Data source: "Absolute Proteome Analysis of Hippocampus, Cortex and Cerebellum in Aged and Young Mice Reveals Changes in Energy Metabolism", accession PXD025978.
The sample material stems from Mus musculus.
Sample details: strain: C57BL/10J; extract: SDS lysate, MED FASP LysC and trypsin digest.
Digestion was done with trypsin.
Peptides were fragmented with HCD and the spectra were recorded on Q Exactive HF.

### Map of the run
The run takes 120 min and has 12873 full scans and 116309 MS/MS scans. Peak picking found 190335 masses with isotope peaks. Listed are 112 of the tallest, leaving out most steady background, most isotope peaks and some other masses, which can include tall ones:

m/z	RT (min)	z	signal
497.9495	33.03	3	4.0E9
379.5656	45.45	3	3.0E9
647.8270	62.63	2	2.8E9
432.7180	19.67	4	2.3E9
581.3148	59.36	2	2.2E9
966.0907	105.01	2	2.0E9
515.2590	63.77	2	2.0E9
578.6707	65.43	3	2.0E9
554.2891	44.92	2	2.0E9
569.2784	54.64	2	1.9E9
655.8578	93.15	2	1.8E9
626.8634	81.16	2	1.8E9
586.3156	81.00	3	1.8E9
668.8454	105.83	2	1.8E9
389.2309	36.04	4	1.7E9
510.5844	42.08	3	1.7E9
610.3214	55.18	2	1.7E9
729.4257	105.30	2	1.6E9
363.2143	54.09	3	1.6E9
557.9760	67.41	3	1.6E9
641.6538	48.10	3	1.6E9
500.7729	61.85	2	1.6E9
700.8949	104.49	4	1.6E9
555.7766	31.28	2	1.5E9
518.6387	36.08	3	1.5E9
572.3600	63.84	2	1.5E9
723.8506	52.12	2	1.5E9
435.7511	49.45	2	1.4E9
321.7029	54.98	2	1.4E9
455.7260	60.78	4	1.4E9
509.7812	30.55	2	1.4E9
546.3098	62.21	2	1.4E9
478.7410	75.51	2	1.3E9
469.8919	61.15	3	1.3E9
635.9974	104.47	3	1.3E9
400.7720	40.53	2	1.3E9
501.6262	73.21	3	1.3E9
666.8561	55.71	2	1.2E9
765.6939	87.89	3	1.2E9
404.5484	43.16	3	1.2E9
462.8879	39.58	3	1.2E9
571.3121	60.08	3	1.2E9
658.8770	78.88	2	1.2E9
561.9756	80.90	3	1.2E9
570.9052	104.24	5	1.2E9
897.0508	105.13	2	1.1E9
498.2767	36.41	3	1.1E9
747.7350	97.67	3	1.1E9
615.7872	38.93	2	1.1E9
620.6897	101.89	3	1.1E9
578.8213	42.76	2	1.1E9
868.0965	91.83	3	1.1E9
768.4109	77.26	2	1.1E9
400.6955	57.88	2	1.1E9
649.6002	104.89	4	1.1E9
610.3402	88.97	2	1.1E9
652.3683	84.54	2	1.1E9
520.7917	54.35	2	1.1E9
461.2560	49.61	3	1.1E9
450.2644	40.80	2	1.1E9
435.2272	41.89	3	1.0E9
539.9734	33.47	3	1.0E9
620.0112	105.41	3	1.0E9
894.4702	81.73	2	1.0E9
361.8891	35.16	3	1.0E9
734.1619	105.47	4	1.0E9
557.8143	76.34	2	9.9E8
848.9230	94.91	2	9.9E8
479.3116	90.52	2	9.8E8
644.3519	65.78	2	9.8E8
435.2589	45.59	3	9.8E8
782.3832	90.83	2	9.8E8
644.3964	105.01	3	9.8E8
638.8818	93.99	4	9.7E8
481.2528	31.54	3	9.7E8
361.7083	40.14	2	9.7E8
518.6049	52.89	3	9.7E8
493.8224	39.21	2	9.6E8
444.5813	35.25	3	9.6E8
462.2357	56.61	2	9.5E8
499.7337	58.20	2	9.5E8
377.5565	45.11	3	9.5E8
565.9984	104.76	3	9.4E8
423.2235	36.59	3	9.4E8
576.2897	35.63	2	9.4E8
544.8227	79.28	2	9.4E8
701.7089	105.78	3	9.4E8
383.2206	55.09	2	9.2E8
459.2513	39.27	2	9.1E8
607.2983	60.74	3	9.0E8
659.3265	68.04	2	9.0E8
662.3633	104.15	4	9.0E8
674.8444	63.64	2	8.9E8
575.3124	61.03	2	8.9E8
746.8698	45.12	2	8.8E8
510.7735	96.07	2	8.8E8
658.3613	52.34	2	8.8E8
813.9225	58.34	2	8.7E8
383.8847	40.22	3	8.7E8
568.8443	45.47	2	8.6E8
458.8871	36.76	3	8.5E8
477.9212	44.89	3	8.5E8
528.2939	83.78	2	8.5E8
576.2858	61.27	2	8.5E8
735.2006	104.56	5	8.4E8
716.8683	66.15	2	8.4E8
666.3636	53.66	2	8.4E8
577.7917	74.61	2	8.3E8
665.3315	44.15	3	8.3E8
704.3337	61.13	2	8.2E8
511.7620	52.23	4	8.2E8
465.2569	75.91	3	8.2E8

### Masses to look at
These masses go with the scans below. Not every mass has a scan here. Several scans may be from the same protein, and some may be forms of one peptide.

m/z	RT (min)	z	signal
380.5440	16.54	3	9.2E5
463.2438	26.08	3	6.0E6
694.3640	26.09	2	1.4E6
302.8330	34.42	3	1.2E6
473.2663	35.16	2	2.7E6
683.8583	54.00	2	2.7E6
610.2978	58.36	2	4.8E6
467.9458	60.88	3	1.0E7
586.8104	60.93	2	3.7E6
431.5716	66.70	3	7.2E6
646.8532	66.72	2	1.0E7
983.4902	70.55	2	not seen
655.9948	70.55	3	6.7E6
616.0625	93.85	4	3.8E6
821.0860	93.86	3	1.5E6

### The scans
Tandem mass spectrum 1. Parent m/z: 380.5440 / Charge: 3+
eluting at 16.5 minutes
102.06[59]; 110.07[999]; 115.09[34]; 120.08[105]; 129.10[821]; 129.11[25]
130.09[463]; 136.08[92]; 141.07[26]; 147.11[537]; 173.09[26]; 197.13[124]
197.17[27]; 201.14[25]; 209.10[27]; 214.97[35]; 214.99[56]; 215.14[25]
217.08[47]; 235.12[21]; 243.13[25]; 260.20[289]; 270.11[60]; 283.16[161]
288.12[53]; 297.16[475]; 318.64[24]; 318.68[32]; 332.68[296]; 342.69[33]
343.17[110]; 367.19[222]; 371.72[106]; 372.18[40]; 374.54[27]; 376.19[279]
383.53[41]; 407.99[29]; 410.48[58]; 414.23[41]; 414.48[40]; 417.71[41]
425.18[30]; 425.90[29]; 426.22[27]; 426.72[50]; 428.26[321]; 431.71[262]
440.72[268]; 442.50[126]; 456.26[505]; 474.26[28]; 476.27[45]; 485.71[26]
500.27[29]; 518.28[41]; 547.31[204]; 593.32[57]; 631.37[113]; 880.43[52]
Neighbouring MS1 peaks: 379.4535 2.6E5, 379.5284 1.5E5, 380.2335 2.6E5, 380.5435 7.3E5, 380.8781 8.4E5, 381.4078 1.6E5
Marked peaks: imm E at 102.06; imm H at 110.07; y1-H2O at 129.10; a1 at 129.11; y1-NH3 at 130.09; y1 at 147.11; int. HA at 209.10; int. EI-CO at 215.14; int. SE at 217.08; int. EI at 243.13; y2 at 260.20; int. ASE-H2O at 270.11; int. ASE at 288.12; b5++ at 297.16; b6++ at 332.68; y6++ at 342.69; b3 at 343.17; b7-H2O++ at 367.19; parent-H2O+++ at 374.54; b7++ at 376.19; int. HASE at 425.18; a4 at 428.26; b8-H2O++ at 431.71; b8++ at 440.72; b4 at 456.26; y4 at 476.27; y5 at 547.31; b5 at 593.32; b8 at 880.43
Candidates, best first:
1. REGIHASEIK, probability 99%
Protein: Serine/threonine-protein kinase MRCK alpha (Cdc42bpa, Q3UU96)

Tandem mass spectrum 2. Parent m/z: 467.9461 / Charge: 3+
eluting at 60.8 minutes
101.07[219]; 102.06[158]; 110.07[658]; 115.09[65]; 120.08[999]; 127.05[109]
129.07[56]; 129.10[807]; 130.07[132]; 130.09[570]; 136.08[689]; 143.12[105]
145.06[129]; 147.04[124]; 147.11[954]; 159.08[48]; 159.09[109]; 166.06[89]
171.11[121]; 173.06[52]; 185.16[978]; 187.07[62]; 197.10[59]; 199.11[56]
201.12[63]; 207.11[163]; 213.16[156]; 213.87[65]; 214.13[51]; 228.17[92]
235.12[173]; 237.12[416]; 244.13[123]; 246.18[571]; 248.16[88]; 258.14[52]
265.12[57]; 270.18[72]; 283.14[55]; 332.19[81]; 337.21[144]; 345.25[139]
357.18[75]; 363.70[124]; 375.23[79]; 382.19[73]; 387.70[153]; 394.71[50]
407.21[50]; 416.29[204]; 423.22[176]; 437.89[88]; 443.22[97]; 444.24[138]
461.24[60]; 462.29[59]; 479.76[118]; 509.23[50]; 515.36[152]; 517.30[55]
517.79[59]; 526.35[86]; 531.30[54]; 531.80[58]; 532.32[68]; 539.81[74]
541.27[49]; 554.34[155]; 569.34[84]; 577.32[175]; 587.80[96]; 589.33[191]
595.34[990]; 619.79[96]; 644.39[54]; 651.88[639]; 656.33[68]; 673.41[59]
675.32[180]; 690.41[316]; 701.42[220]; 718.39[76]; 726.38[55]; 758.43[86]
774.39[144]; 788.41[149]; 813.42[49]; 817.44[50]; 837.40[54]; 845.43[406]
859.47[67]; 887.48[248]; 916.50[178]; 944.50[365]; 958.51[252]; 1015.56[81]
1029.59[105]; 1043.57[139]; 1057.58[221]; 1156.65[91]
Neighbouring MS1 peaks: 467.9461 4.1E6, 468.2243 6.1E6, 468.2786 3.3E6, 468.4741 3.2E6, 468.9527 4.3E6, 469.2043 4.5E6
Marked peaks: int. GA-CO at 101.07; imm E at 102.06; imm F at 120.08; int. GA at 129.07; y1-H2O at 129.10; y1-NH3 at 130.09; int. IG-CO at 143.12; y1 at 147.11; int. GE-CO at 159.08; int. IG at 171.11; a2 at 185.16; int. GE at 187.07; b2 at 213.16; int. GR at 214.13; y2-H2O at 228.17; y2 at 246.18; b3 at 270.18; y3 at 345.25; int. GEVA at 357.18; y4 at 416.29; b9++ at 444.24; y5 at 515.36; a6 at 526.35; b6 at 554.34; y12++ at 595.34; y6 at 644.39; y13++ at 651.88; a7 at 673.41; b7 at 701.42; b8 at 758.43; b9 at 887.48; a11 at 1029.59; b11 at 1057.58; b12 at 1156.65
Candidates, best first:
1. VIGRGAFGEVAVVK, probability 99%
Protein: Serine/threonine-protein kinase MRCK alpha (Cdc42bpa, Q3UU96) (or a close relative)

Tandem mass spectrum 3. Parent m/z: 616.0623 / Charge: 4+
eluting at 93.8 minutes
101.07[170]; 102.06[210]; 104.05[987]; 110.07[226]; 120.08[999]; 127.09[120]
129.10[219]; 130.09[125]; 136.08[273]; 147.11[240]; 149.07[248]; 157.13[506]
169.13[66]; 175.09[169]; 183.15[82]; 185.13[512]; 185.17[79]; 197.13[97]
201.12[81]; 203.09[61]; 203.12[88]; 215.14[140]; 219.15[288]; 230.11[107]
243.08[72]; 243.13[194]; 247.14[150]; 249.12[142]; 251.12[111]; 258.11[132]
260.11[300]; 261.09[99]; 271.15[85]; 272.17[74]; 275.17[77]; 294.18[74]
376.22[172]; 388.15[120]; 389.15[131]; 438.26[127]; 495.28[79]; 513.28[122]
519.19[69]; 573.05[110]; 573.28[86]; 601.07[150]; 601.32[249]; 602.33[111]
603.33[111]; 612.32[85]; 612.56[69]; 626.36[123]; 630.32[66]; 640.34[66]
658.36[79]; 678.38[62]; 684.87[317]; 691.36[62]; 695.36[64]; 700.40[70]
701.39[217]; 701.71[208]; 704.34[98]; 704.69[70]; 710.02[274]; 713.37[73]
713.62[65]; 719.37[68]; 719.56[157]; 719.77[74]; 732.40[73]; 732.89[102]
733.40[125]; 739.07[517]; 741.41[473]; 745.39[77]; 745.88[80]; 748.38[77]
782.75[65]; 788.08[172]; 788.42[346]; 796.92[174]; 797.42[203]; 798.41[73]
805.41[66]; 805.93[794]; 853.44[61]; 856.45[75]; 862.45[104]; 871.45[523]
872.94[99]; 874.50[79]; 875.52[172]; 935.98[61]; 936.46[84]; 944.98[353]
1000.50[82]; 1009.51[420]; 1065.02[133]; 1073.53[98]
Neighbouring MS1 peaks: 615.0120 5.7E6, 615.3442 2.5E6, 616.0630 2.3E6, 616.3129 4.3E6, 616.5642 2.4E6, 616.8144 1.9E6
Marked peaks: imm Q at 101.07; imm E at 102.06; imm M at 104.05; imm H at 110.07; imm F at 120.08; y1-H2O at 129.10; y1-NH3 at 130.09; y1 at 147.11; a2 at 157.13; int. AM-CO at 175.09; b2 at 185.13; int. LT-H2O at 197.13; int. AM at 203.09; int. LT at 215.14; int. TQ at 230.11; int. EI at 243.13; int. QE at 258.11; int. MQ at 260.11; y2 at 275.17; y3 at 376.22; int. MQE at 389.15; y4 at 513.28; y5 at 626.36; y15+++ at 630.32; y11++ at 684.87; y12-H2O++ at 732.40; y12-NH3++ at 732.89; y12-NH3++ isotope at 733.40; y12++ at 741.41; y13-H2O++ at 796.92; y13-H2O++ isotope at 797.42; y13++ at 805.93; y7 at 856.45; y14-H2O++ at 862.45; y14++ at 871.45; y15-H2O++ at 935.98; y15++ at 944.98; y16-H2O++ at 1000.50; y16++ at 1009.51; y17-NH3++ at 1065.02; y17++ at 1073.53
Candidates, best first:
1. LAMQEFMEINERLTELHTQK, probability 99%
Protein: Serine/threonine-protein kinase MRCK alpha (Cdc42bpa, Q3UU96)

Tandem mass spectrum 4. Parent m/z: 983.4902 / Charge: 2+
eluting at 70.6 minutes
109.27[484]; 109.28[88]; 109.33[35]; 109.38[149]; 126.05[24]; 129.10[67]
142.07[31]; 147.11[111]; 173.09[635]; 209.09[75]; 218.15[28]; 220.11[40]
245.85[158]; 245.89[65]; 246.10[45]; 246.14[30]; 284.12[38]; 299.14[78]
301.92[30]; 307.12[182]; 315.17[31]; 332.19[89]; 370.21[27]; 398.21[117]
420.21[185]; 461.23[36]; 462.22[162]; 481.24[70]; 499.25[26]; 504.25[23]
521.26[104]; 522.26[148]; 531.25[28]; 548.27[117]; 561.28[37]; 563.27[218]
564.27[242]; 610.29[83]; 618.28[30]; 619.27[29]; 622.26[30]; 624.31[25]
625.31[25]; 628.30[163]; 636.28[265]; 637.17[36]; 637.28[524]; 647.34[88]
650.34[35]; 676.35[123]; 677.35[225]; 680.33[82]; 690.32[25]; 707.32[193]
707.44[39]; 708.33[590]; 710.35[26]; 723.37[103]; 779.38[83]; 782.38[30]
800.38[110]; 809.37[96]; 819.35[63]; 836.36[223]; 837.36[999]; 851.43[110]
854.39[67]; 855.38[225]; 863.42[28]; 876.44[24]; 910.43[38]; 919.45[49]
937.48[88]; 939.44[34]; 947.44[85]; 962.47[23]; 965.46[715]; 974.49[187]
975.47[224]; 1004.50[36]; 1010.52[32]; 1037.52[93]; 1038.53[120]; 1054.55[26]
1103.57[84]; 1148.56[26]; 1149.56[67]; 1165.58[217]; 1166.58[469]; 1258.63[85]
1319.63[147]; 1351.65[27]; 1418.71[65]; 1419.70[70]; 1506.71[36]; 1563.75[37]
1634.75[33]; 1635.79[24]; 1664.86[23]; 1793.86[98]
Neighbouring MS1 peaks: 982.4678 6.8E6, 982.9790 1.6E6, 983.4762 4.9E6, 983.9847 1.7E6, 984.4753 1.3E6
Marked peaks: y1-H2O at 129.10; y1 at 147.11; y2 at 218.15; y3-NH3 at 315.17; y3 at 332.19; y4 at 461.23; y5 at 548.27; b4 at 561.28; y6 at 647.34; b14-NH3++ at 809.37; y8 at 863.42; b7 at 876.44; b16++ at 910.43; y9 at 962.47; parent-H2O++ at 974.49; b8 at 1004.50; b9 at 1103.57; y12 at 1258.63; b11 at 1319.63; b12 at 1418.71; b14 at 1634.75
Candidates, best first:
1. ERFQFPAQVTDVSENAK, probability 90%
Protein: Serine/threonine-protein kinase MRCK alpha (Cdc42bpa, Q3UU96)

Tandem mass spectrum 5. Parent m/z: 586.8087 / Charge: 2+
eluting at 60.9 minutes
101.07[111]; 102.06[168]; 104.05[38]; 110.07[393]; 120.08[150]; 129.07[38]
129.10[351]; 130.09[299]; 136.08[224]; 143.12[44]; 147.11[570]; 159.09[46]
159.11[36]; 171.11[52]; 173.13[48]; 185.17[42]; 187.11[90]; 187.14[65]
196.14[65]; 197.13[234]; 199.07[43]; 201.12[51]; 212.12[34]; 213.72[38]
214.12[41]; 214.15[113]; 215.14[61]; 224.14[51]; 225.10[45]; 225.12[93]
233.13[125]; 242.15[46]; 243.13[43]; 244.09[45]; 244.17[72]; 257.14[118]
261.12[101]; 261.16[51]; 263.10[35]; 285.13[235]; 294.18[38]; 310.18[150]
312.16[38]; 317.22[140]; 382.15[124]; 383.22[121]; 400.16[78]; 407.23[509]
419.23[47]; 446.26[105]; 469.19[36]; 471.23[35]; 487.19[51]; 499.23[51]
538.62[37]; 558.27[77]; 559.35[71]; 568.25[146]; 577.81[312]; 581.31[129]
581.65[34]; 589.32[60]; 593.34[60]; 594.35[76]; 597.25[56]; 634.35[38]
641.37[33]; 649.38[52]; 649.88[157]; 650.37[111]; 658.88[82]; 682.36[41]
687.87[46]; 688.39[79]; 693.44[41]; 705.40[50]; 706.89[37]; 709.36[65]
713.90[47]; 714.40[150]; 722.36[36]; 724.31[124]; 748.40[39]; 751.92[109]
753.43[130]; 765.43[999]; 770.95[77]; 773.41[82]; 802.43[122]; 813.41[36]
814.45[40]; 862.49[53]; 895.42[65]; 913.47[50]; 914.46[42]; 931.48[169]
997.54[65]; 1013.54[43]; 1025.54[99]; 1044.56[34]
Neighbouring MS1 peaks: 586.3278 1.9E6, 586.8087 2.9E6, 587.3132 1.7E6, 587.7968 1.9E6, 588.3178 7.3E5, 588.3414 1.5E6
Marked peaks: a1 at 101.07; imm E at 102.06; y1-H2O at 129.10; y1-NH3 at 130.09; y1 at 147.11; a2 at 214.15; b2-H2O at 224.14; b2-NH3 at 225.12; b2 at 242.15; y3 at 317.22; y4 at 446.26; parent-H2O++ at 577.81; b5-NH3 at 597.25; y6 at 688.39; y7 at 802.43; b8-H2O at 895.42; y8-H2O at 913.47; y8 at 931.48; y9 at 1044.56
Candidates, best first:
1. QLENELEGLK, probability 90%
Protein: Serine/threonine-protein kinase MRCK alpha (Cdc42bpa, Q3UU96)

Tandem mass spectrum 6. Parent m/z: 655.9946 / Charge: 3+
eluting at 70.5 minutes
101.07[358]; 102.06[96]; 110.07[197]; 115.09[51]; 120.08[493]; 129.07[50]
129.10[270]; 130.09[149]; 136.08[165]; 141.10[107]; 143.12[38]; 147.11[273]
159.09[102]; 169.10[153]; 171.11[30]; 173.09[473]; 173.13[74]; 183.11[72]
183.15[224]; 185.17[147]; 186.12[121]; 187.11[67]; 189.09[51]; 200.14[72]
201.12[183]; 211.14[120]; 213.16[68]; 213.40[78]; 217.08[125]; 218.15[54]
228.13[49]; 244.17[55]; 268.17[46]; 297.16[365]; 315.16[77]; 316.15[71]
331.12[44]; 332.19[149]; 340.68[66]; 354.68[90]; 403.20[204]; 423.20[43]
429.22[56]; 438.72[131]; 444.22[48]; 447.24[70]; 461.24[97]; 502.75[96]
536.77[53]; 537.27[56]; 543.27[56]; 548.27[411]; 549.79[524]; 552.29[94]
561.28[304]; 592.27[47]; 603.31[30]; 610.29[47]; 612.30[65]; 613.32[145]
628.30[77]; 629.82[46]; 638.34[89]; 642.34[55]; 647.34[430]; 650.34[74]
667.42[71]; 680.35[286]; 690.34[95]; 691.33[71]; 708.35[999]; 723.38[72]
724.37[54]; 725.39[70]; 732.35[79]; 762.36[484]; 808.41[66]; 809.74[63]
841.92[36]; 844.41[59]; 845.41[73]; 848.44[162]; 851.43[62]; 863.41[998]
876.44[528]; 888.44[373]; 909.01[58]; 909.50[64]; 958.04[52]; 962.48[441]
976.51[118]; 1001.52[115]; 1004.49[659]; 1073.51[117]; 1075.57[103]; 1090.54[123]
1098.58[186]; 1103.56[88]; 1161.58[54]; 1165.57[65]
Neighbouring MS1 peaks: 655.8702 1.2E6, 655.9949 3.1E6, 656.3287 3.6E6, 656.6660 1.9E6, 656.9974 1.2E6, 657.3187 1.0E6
The same neutral mass as scan 4, at another charge and at about the same time. Shared peaks include scan 4's y1, y2, y3, y4, y5, y6, y8 and y9.
Marked peaks: imm Q at 101.07; a1 at 102.06; imm F at 120.08; y1-H2O at 129.10; y1-NH3 at 130.09; int. PA-CO at 141.10; y1 at 147.11; int. PA at 169.10; int. VS at 187.11; int. TD-CO at 189.09; y2-H2O at 200.14; y2-NH3 at 201.12; int. TD at 217.08; y2 at 218.15; int. QV at 228.13; int. PAQ at 297.16; y3-NH3 at 315.16; int. VTD at 316.15; int. SEN at 331.12; y3 at 332.19; b5++ at 354.68; b6++ at 403.20; y8-H2O++ at 423.20; b7++ at 438.72; int. QFPA at 444.22; y4 at 461.24; b8++ at 502.75; y10-H2O++ at 536.77; y10-H2O++ isotope at 537.27; b4-H2O at 543.27; y5 at 548.27; b9++ at 552.29; b4 at 561.28; int. PAQVTD at 612.30; y12++ at 629.82; y6 at 647.34; a5 at 680.35; b5-H2O at 690.34; b5 at 708.35; y7 at 762.36; y8-H2O at 845.41; a7 at 848.44; y8 at 863.41; b7 at 876.44; y9 at 962.48; a8 at 976.51; b8 at 1004.49; y10-NH3 at 1073.51; a9 at 1075.57; y10 at 1090.54; b9 at 1103.56; y11 at 1161.58
Candidates, best first:
1. ERFQFPAQVTDVSENAK, probability 99%
Protein: Serine/threonine-protein kinase MRCK alpha (Cdc42bpa, Q3UU96)

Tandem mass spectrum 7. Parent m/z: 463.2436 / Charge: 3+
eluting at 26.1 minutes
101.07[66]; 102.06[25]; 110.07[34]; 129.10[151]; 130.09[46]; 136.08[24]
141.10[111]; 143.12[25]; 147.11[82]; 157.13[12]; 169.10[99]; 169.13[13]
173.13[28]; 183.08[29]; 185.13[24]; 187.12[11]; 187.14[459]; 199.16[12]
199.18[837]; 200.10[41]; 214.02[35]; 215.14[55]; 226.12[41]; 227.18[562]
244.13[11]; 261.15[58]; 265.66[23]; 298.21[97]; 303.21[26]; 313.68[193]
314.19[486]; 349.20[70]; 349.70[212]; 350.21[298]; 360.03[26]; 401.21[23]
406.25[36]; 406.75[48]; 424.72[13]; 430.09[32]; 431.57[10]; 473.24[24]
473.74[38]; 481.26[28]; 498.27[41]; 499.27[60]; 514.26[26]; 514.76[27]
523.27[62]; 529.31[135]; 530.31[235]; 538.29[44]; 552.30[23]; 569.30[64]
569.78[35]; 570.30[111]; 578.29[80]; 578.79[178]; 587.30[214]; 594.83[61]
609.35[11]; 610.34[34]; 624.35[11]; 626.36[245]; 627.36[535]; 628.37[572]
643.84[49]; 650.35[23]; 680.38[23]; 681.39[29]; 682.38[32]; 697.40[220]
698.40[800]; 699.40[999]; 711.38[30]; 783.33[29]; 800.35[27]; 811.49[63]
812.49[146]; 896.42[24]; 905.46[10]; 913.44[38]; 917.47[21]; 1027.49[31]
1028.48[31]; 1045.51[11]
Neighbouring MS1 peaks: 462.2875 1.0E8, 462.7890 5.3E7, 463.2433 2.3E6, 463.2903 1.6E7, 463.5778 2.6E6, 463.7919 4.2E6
Marked peaks: imm Q at 101.07; imm E at 102.06; y1-H2O at 129.10; y1-NH3 at 130.09; y1 at 147.11; a2 at 187.14; b2 at 215.14; y2-NH3 at 244.13; y2 at 261.15; y8-H2O++ at 514.26; y8-NH3++ at 514.76; y8++ at 523.27; y9-H2O++ at 578.29; y9-NH3++ at 578.79; y9++ at 587.30; y10++ at 643.84; y7 at 917.47
Candidates, best first:
1. TLQQEREELNK, probability 90%
Protein: Serine/threonine-protein kinase MRCK alpha (Cdc42bpa, Q3UU96)

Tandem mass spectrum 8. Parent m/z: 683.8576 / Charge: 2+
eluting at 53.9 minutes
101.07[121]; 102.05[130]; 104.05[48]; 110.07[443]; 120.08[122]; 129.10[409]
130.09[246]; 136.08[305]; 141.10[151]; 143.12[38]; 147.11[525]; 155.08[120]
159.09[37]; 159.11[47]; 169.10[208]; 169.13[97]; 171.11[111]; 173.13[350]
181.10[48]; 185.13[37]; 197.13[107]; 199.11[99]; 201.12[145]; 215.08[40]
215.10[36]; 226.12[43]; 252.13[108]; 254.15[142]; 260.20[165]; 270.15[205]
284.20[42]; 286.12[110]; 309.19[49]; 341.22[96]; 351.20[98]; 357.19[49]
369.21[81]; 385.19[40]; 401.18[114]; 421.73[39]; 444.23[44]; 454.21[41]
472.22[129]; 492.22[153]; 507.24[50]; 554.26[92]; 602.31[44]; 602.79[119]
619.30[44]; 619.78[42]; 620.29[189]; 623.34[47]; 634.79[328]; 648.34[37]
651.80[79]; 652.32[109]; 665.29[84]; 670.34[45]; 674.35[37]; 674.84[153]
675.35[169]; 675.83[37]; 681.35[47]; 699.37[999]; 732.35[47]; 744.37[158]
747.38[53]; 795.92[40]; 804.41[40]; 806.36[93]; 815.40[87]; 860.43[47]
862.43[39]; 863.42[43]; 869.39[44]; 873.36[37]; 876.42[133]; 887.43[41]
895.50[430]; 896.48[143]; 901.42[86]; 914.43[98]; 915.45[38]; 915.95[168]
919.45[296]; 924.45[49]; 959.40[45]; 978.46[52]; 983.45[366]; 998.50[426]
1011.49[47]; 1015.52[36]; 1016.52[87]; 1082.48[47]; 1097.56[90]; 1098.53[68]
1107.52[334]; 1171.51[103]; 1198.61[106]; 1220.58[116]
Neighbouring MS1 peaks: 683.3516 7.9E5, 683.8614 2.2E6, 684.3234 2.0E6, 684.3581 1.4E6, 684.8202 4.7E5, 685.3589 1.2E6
Marked peaks: imm Q at 101.07; imm E at 102.05; y1-H2O at 129.10; y1-NH3 at 130.09; a2 at 141.10; y1 at 147.11; b2 at 169.10; b3-H2O at 252.13; b3 at 270.15; a4 at 341.22; b4-H2O at 351.20; b4 at 369.21; int. PTVC at 401.18; b5-H2O at 454.21; b5 at 472.22; y5 at 602.31; y12++ at 648.34; parent-H2O++ at 674.84; parent-NH3++ at 675.35; y6-H2O at 681.35; y6 at 699.37; b8-H2O at 747.38; y8 at 895.50; y9 at 998.50; y10 at 1097.56; y11 at 1198.61; b12 at 1220.58
Candidates, best first:
1. APTVCPVPPEQTK, probability 99%
Protein: Serine/threonine-protein kinase MRCK alpha (Cdc42bpa, Q3UU96)

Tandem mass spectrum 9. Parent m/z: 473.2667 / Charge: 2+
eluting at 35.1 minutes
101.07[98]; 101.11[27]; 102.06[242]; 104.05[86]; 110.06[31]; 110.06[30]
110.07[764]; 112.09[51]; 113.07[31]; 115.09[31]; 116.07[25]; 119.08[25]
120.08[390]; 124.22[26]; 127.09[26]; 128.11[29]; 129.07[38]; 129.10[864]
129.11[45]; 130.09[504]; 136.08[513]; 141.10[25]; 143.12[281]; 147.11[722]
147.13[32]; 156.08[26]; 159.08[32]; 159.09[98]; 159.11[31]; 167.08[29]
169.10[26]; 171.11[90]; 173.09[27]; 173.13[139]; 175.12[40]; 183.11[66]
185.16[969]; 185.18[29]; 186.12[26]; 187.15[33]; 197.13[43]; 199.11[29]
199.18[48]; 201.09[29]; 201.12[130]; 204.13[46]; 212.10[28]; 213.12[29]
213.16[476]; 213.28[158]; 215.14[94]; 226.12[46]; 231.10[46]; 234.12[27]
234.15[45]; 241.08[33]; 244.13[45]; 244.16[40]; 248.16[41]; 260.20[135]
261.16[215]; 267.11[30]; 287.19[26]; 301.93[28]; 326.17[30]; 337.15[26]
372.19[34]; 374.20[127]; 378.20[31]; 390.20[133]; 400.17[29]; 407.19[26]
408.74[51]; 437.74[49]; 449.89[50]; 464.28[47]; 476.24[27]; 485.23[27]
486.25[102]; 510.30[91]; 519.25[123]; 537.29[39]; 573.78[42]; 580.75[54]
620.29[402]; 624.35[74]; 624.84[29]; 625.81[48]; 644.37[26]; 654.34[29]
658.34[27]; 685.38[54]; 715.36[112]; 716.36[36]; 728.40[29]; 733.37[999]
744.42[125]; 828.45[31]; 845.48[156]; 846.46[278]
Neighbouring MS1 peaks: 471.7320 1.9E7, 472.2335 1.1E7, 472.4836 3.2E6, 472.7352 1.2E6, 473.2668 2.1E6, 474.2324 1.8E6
Marked peaks: imm K at 101.11; imm E at 102.06; y1-H2O at 129.10; y1-NH3 at 130.09; y1 at 147.11; a2 at 185.16; int. LT-CO at 187.15; int. LT-H2O at 197.13; b2 at 213.16; int. LT at 215.14; int. TE at 231.10; y2-NH3 at 244.13; y2 at 261.16; y3-H2O at 372.19; y3 at 390.20; y4 at 519.25; y5 at 620.29; b6 at 685.38; y6-H2O at 715.36; y6-NH3 at 716.36; y6 at 733.37; y7-H2O at 828.45; y7 at 846.46
Candidates, best first:
1. VLLTEENK, probability 99%
Protein: Serine/threonine-protein kinase MRCK alpha (Cdc42bpa, Q3UU96)

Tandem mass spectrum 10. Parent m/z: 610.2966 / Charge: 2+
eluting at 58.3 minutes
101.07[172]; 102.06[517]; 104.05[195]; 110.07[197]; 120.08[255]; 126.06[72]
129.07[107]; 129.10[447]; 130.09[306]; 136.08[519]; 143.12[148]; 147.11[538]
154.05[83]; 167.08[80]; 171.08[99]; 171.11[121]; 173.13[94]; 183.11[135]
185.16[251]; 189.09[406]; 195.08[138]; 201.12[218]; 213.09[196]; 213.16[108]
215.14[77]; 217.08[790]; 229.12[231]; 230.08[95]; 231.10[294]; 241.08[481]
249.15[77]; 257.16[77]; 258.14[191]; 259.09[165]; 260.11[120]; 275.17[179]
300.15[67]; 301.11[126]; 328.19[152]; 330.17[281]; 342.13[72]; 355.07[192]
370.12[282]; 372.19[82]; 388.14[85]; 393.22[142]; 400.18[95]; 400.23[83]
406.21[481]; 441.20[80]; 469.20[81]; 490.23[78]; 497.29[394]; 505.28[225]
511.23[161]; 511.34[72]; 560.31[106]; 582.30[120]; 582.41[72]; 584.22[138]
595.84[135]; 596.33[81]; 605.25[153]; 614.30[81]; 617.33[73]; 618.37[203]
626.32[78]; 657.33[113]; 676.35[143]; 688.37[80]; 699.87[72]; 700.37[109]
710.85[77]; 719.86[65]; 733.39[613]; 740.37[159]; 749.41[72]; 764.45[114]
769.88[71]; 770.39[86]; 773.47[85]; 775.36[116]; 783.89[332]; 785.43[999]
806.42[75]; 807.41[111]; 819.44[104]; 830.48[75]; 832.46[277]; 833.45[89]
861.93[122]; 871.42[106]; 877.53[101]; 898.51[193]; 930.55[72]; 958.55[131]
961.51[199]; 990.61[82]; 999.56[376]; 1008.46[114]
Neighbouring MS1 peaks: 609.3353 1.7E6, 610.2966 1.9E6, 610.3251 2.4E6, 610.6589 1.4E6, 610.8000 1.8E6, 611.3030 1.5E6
Marked peaks: imm Q at 101.07; a1 at 102.06; imm M at 104.05; y1-H2O at 129.10; y1-NH3 at 130.09; y1 at 147.11; a2 at 231.10; b2-H2O at 241.08; y2-H2O at 257.16; y2-NH3 at 258.14; b2 at 259.09; y2 at 275.17; int. VDL at 328.19; b3-H2O at 370.12; b3 at 388.14; y3 at 406.21; b4-H2O at 469.20; y4 at 505.28; b5-H2O at 584.22; y5 at 618.37; y6 at 733.39; y7 at 832.46; y8 at 961.51
Candidates, best first:
1. EEEVDLVMQK, probability 99%
Protein: Serine/threonine-protein kinase MRCK alpha (Cdc42bpa, Q3UU96)

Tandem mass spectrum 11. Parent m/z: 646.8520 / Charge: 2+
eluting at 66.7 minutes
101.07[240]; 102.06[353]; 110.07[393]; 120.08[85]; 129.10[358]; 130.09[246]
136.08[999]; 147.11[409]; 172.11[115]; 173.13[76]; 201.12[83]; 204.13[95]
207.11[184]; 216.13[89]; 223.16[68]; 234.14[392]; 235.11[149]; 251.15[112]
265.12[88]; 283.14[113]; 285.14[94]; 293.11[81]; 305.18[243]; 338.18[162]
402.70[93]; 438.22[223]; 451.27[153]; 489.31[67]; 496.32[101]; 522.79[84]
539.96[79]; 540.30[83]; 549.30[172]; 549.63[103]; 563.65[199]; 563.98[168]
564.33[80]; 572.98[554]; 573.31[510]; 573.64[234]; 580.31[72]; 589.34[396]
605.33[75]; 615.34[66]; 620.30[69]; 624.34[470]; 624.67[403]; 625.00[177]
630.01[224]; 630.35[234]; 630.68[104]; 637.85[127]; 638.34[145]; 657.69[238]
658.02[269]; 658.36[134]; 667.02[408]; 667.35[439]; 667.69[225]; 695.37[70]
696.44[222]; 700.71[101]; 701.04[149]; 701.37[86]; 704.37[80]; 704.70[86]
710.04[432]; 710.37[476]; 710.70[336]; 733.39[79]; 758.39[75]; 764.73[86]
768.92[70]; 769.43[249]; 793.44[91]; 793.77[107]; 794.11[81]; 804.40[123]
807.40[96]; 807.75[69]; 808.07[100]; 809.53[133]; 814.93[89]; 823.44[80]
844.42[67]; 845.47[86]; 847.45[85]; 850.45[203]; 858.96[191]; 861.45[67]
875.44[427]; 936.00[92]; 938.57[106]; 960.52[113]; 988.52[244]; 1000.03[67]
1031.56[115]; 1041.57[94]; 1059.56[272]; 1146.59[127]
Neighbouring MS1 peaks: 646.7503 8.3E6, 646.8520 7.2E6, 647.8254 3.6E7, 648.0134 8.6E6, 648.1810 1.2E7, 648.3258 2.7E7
Marked peaks: imm Q at 101.07; y1-H2O at 129.10; y1-NH3 at 130.09; imm Y at 136.08; y1 at 147.11; y2-H2O at 216.13; y2 at 234.14; y3 at 305.18; b7++ at 402.70; b8++ at 438.22; y5 at 489.31; y11++ at 589.34; parent-H2O++ at 637.85; parent-NH3++ at 638.34; b7 at 804.40; a8 at 847.45; b8 at 875.44; a9 at 960.52; b9 at 988.52; a10 at 1031.56; b10 at 1059.56; b11 at 1146.59
Candidates, best first:
1. DARGYLQALASK, probability 99%
Protein: Serine/threonine-protein kinase MRCK alpha (Cdc42bpa, Q3UU96) (or a close relative)

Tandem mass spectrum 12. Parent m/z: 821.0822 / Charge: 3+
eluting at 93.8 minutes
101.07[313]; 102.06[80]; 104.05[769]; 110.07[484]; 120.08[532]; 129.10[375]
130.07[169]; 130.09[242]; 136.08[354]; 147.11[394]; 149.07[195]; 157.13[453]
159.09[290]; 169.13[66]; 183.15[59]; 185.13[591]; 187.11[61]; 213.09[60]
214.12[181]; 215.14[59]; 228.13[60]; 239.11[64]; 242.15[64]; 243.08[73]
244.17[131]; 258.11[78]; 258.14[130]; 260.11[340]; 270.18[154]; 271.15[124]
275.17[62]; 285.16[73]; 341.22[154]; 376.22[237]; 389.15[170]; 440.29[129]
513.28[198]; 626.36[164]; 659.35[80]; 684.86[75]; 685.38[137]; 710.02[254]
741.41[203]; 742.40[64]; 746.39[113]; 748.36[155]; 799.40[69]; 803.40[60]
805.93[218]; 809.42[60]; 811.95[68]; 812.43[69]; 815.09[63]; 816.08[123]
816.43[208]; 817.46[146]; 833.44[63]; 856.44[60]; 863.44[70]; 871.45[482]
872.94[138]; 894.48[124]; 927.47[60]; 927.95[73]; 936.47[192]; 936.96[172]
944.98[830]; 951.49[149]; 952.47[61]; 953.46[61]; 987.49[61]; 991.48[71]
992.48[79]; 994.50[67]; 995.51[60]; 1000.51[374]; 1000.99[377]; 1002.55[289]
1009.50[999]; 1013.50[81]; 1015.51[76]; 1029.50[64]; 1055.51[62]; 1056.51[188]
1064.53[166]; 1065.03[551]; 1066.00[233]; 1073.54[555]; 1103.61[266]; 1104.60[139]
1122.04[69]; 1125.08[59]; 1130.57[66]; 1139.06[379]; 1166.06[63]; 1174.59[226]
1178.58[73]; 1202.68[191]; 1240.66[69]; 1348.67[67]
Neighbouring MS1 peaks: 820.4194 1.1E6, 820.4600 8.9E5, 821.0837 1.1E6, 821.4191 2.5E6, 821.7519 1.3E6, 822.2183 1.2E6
Same neutral mass as scan 3, at another charge and at about the same time. The peaks in common include that scan's y5, y11++, y12++, y13++, y14++, y15++, y16++ and y17++.
Marked peaks: imm Q at 101.07; imm E at 102.06; imm M at 104.05; imm H at 110.07; imm F at 120.08; y1-H2O at 129.10; y1-NH3 at 130.09; y1 at 147.11; a2 at 157.13; b2 at 185.13; int. LT at 215.14; int. IN at 228.13; int. HT at 239.11; int. QE at 258.11; y2-NH3 at 258.14; int. MQ at 260.11; y2 at 275.17; y3 at 376.22; int. MQE at 389.15; y4 at 513.28; y5 at 626.36; y11++ at 684.86; y12++ at 741.41; y13++ at 805.93; y14++ at 871.45; y15-NH3++ at 936.47; y15++ at 944.98; y16-H2O++ at 1000.51; y16-NH3++ at 1000.99; y16++ at 1009.50; y17-H2O++ at 1064.53; y17-NH3++ at 1065.03; y17++ at 1073.54; y18++ at 1139.06; y19-NH3++ at 1166.06
Candidates, best first:
1. LAMQEFMEINERLTELHTQK, probability 99%
Protein: Serine/threonine-protein kinase MRCK alpha (Cdc42bpa, Q3UU96)
Further peaks fit a co-eluting peptide: GLVAVVTGGASGLGLATAK (2+), giving b3 at 270.18; b4 at 341.22; b5 at 440.29; y12 at 1002.55; y13 at 1103.61; y14 at 1202.68

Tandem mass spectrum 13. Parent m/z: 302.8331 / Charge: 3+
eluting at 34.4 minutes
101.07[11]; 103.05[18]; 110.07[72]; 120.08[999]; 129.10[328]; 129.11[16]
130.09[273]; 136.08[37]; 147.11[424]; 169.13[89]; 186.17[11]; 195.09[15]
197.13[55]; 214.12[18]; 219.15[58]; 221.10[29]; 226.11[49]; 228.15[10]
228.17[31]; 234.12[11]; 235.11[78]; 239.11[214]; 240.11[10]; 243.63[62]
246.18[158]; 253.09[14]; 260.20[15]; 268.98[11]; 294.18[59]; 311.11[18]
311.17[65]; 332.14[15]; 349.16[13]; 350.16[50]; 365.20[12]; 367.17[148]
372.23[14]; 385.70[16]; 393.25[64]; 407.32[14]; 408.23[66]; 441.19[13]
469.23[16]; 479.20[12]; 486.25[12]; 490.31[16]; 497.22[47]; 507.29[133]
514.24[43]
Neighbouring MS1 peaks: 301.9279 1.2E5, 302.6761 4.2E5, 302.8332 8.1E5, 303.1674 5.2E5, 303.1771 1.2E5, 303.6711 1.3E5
Marked peaks: imm Q at 101.07; imm H at 110.07; imm F at 120.08; y1-H2O at 129.10; y1-NH3 at 130.09; y1 at 147.11; y3++ at 197.13; b2-H2O at 221.10; y2-H2O at 228.17; b2 at 239.11; y2 at 246.18; b3-H2O at 349.16; b3 at 367.17; y3 at 393.25; a4 at 486.25; b4-NH3 at 497.22; b4 at 514.24
Candidates, best first:
1. THQFFVK, probability 95%
Protein: Serine/threonine-protein kinase MRCK alpha (Cdc42bpa, Q3UU96)

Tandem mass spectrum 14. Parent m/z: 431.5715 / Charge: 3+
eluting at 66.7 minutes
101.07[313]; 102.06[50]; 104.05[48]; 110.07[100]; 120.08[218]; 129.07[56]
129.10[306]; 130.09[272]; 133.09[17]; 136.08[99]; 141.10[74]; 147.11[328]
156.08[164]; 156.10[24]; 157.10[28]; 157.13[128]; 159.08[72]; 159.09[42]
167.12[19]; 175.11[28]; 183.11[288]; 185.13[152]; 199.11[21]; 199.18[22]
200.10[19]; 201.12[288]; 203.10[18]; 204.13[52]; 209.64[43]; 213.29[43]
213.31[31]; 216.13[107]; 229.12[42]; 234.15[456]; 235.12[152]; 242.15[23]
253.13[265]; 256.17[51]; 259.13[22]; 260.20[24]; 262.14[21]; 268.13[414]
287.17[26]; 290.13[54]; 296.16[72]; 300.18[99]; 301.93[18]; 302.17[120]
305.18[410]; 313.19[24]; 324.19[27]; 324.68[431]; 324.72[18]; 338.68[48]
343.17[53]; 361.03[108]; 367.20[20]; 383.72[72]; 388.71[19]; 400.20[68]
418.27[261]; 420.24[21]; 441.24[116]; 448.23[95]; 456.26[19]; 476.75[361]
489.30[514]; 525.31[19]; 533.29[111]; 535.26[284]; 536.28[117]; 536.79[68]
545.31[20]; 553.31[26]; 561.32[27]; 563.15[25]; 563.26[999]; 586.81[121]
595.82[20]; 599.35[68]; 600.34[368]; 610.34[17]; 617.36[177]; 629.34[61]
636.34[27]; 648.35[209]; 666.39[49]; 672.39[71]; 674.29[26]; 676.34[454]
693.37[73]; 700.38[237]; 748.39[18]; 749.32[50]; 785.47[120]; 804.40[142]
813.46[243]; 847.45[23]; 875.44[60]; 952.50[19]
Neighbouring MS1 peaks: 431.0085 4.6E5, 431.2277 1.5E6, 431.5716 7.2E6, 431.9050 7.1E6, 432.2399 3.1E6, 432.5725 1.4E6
Same neutral mass as scan 11, in a different charge state and at about the same time. Shared peaks include scan 11's b7, b8, y1, y2, y3 and y5.
Marked peaks: imm Q at 101.07; y1-H2O at 129.10; y1-NH3 at 130.09; imm Y at 136.08; y1 at 147.11; int. AL-CO at 157.13; a2 at 159.08; int. AL at 185.13; int. QA at 200.10; y4-NH3++ at 201.12; y4++ at 209.64; y2-H2O at 216.13; y2 at 234.15; int. LQ at 242.15; int. ALA at 256.17; y3-H2O at 287.17; y6-H2O++ at 300.18; y3 at 305.18; int. LQA at 313.19; b6++ at 338.68; b3 at 343.17; b4 at 400.20; y4 at 418.27; int. ARGY at 448.23; y5 at 489.30; a5 at 535.26; y10-NH3++ at 545.31; b5 at 563.26; y6-H2O at 599.35; y6-NH3 at 600.34; y6 at 617.36; a6 at 648.35; b6 at 676.34; b7 at 804.40; a8 at 847.45; b8 at 875.44
Candidates, best first:
1. DARGYLQALASK, probability 99%
Protein: Serine/threonine-protein kinase MRCK alpha (Cdc42bpa, Q3UU96) (or a close relative)

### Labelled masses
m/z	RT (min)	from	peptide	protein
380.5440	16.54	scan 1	REGIHASEIK	Cdc42bpa
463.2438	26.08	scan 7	TLQQEREELNK	Cdc42bpa
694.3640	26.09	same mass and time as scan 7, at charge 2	TLQQEREELNK	Cdc42bpa
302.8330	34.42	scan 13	THQFFVK	Cdc42bpa
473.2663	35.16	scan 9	VLLTEENK	Cdc42bpa
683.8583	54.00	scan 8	APTVCPVPPEQTK	Cdc42bpa
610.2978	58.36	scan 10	EEEVDLVMQK	Cdc42bpa
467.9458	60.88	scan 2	VIGRGAFGEVAVVK	Cdc42bpa (or a close relative)
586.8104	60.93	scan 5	QLENELEGLK	Cdc42bpa
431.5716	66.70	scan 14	DARGYLQALASK	Cdc42bpa (or a close relative)
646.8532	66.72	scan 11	DARGYLQALASK	Cdc42bpa (or a close relative)
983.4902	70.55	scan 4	ERFQFPAQVTDVSENAK	Cdc42bpa
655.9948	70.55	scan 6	ERFQFPAQVTDVSENAK	Cdc42bpa
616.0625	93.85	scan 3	LAMQEFMEINERLTELHTQK	Cdc42bpa
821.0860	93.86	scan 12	LAMQEFMEINERLTELHTQK	Cdc42bpa

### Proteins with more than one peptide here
- Scans 1, 2, 3, 4, 5, 6, 7, 8, 9, 10, 11, 12, 13 and 14: 11 peptides of Serine/threonine-protein kinase MRCK alpha (Cdc42bpa, Q3UU96). These scans cover residues 82-95, 299-315, 539-549, 574-593, 604-613, 658-667, 707-716, 770-777, 833-844, 999-1005 and 1045-1057 of its 1719 residues. 2 of the peptides could also come from a close relative.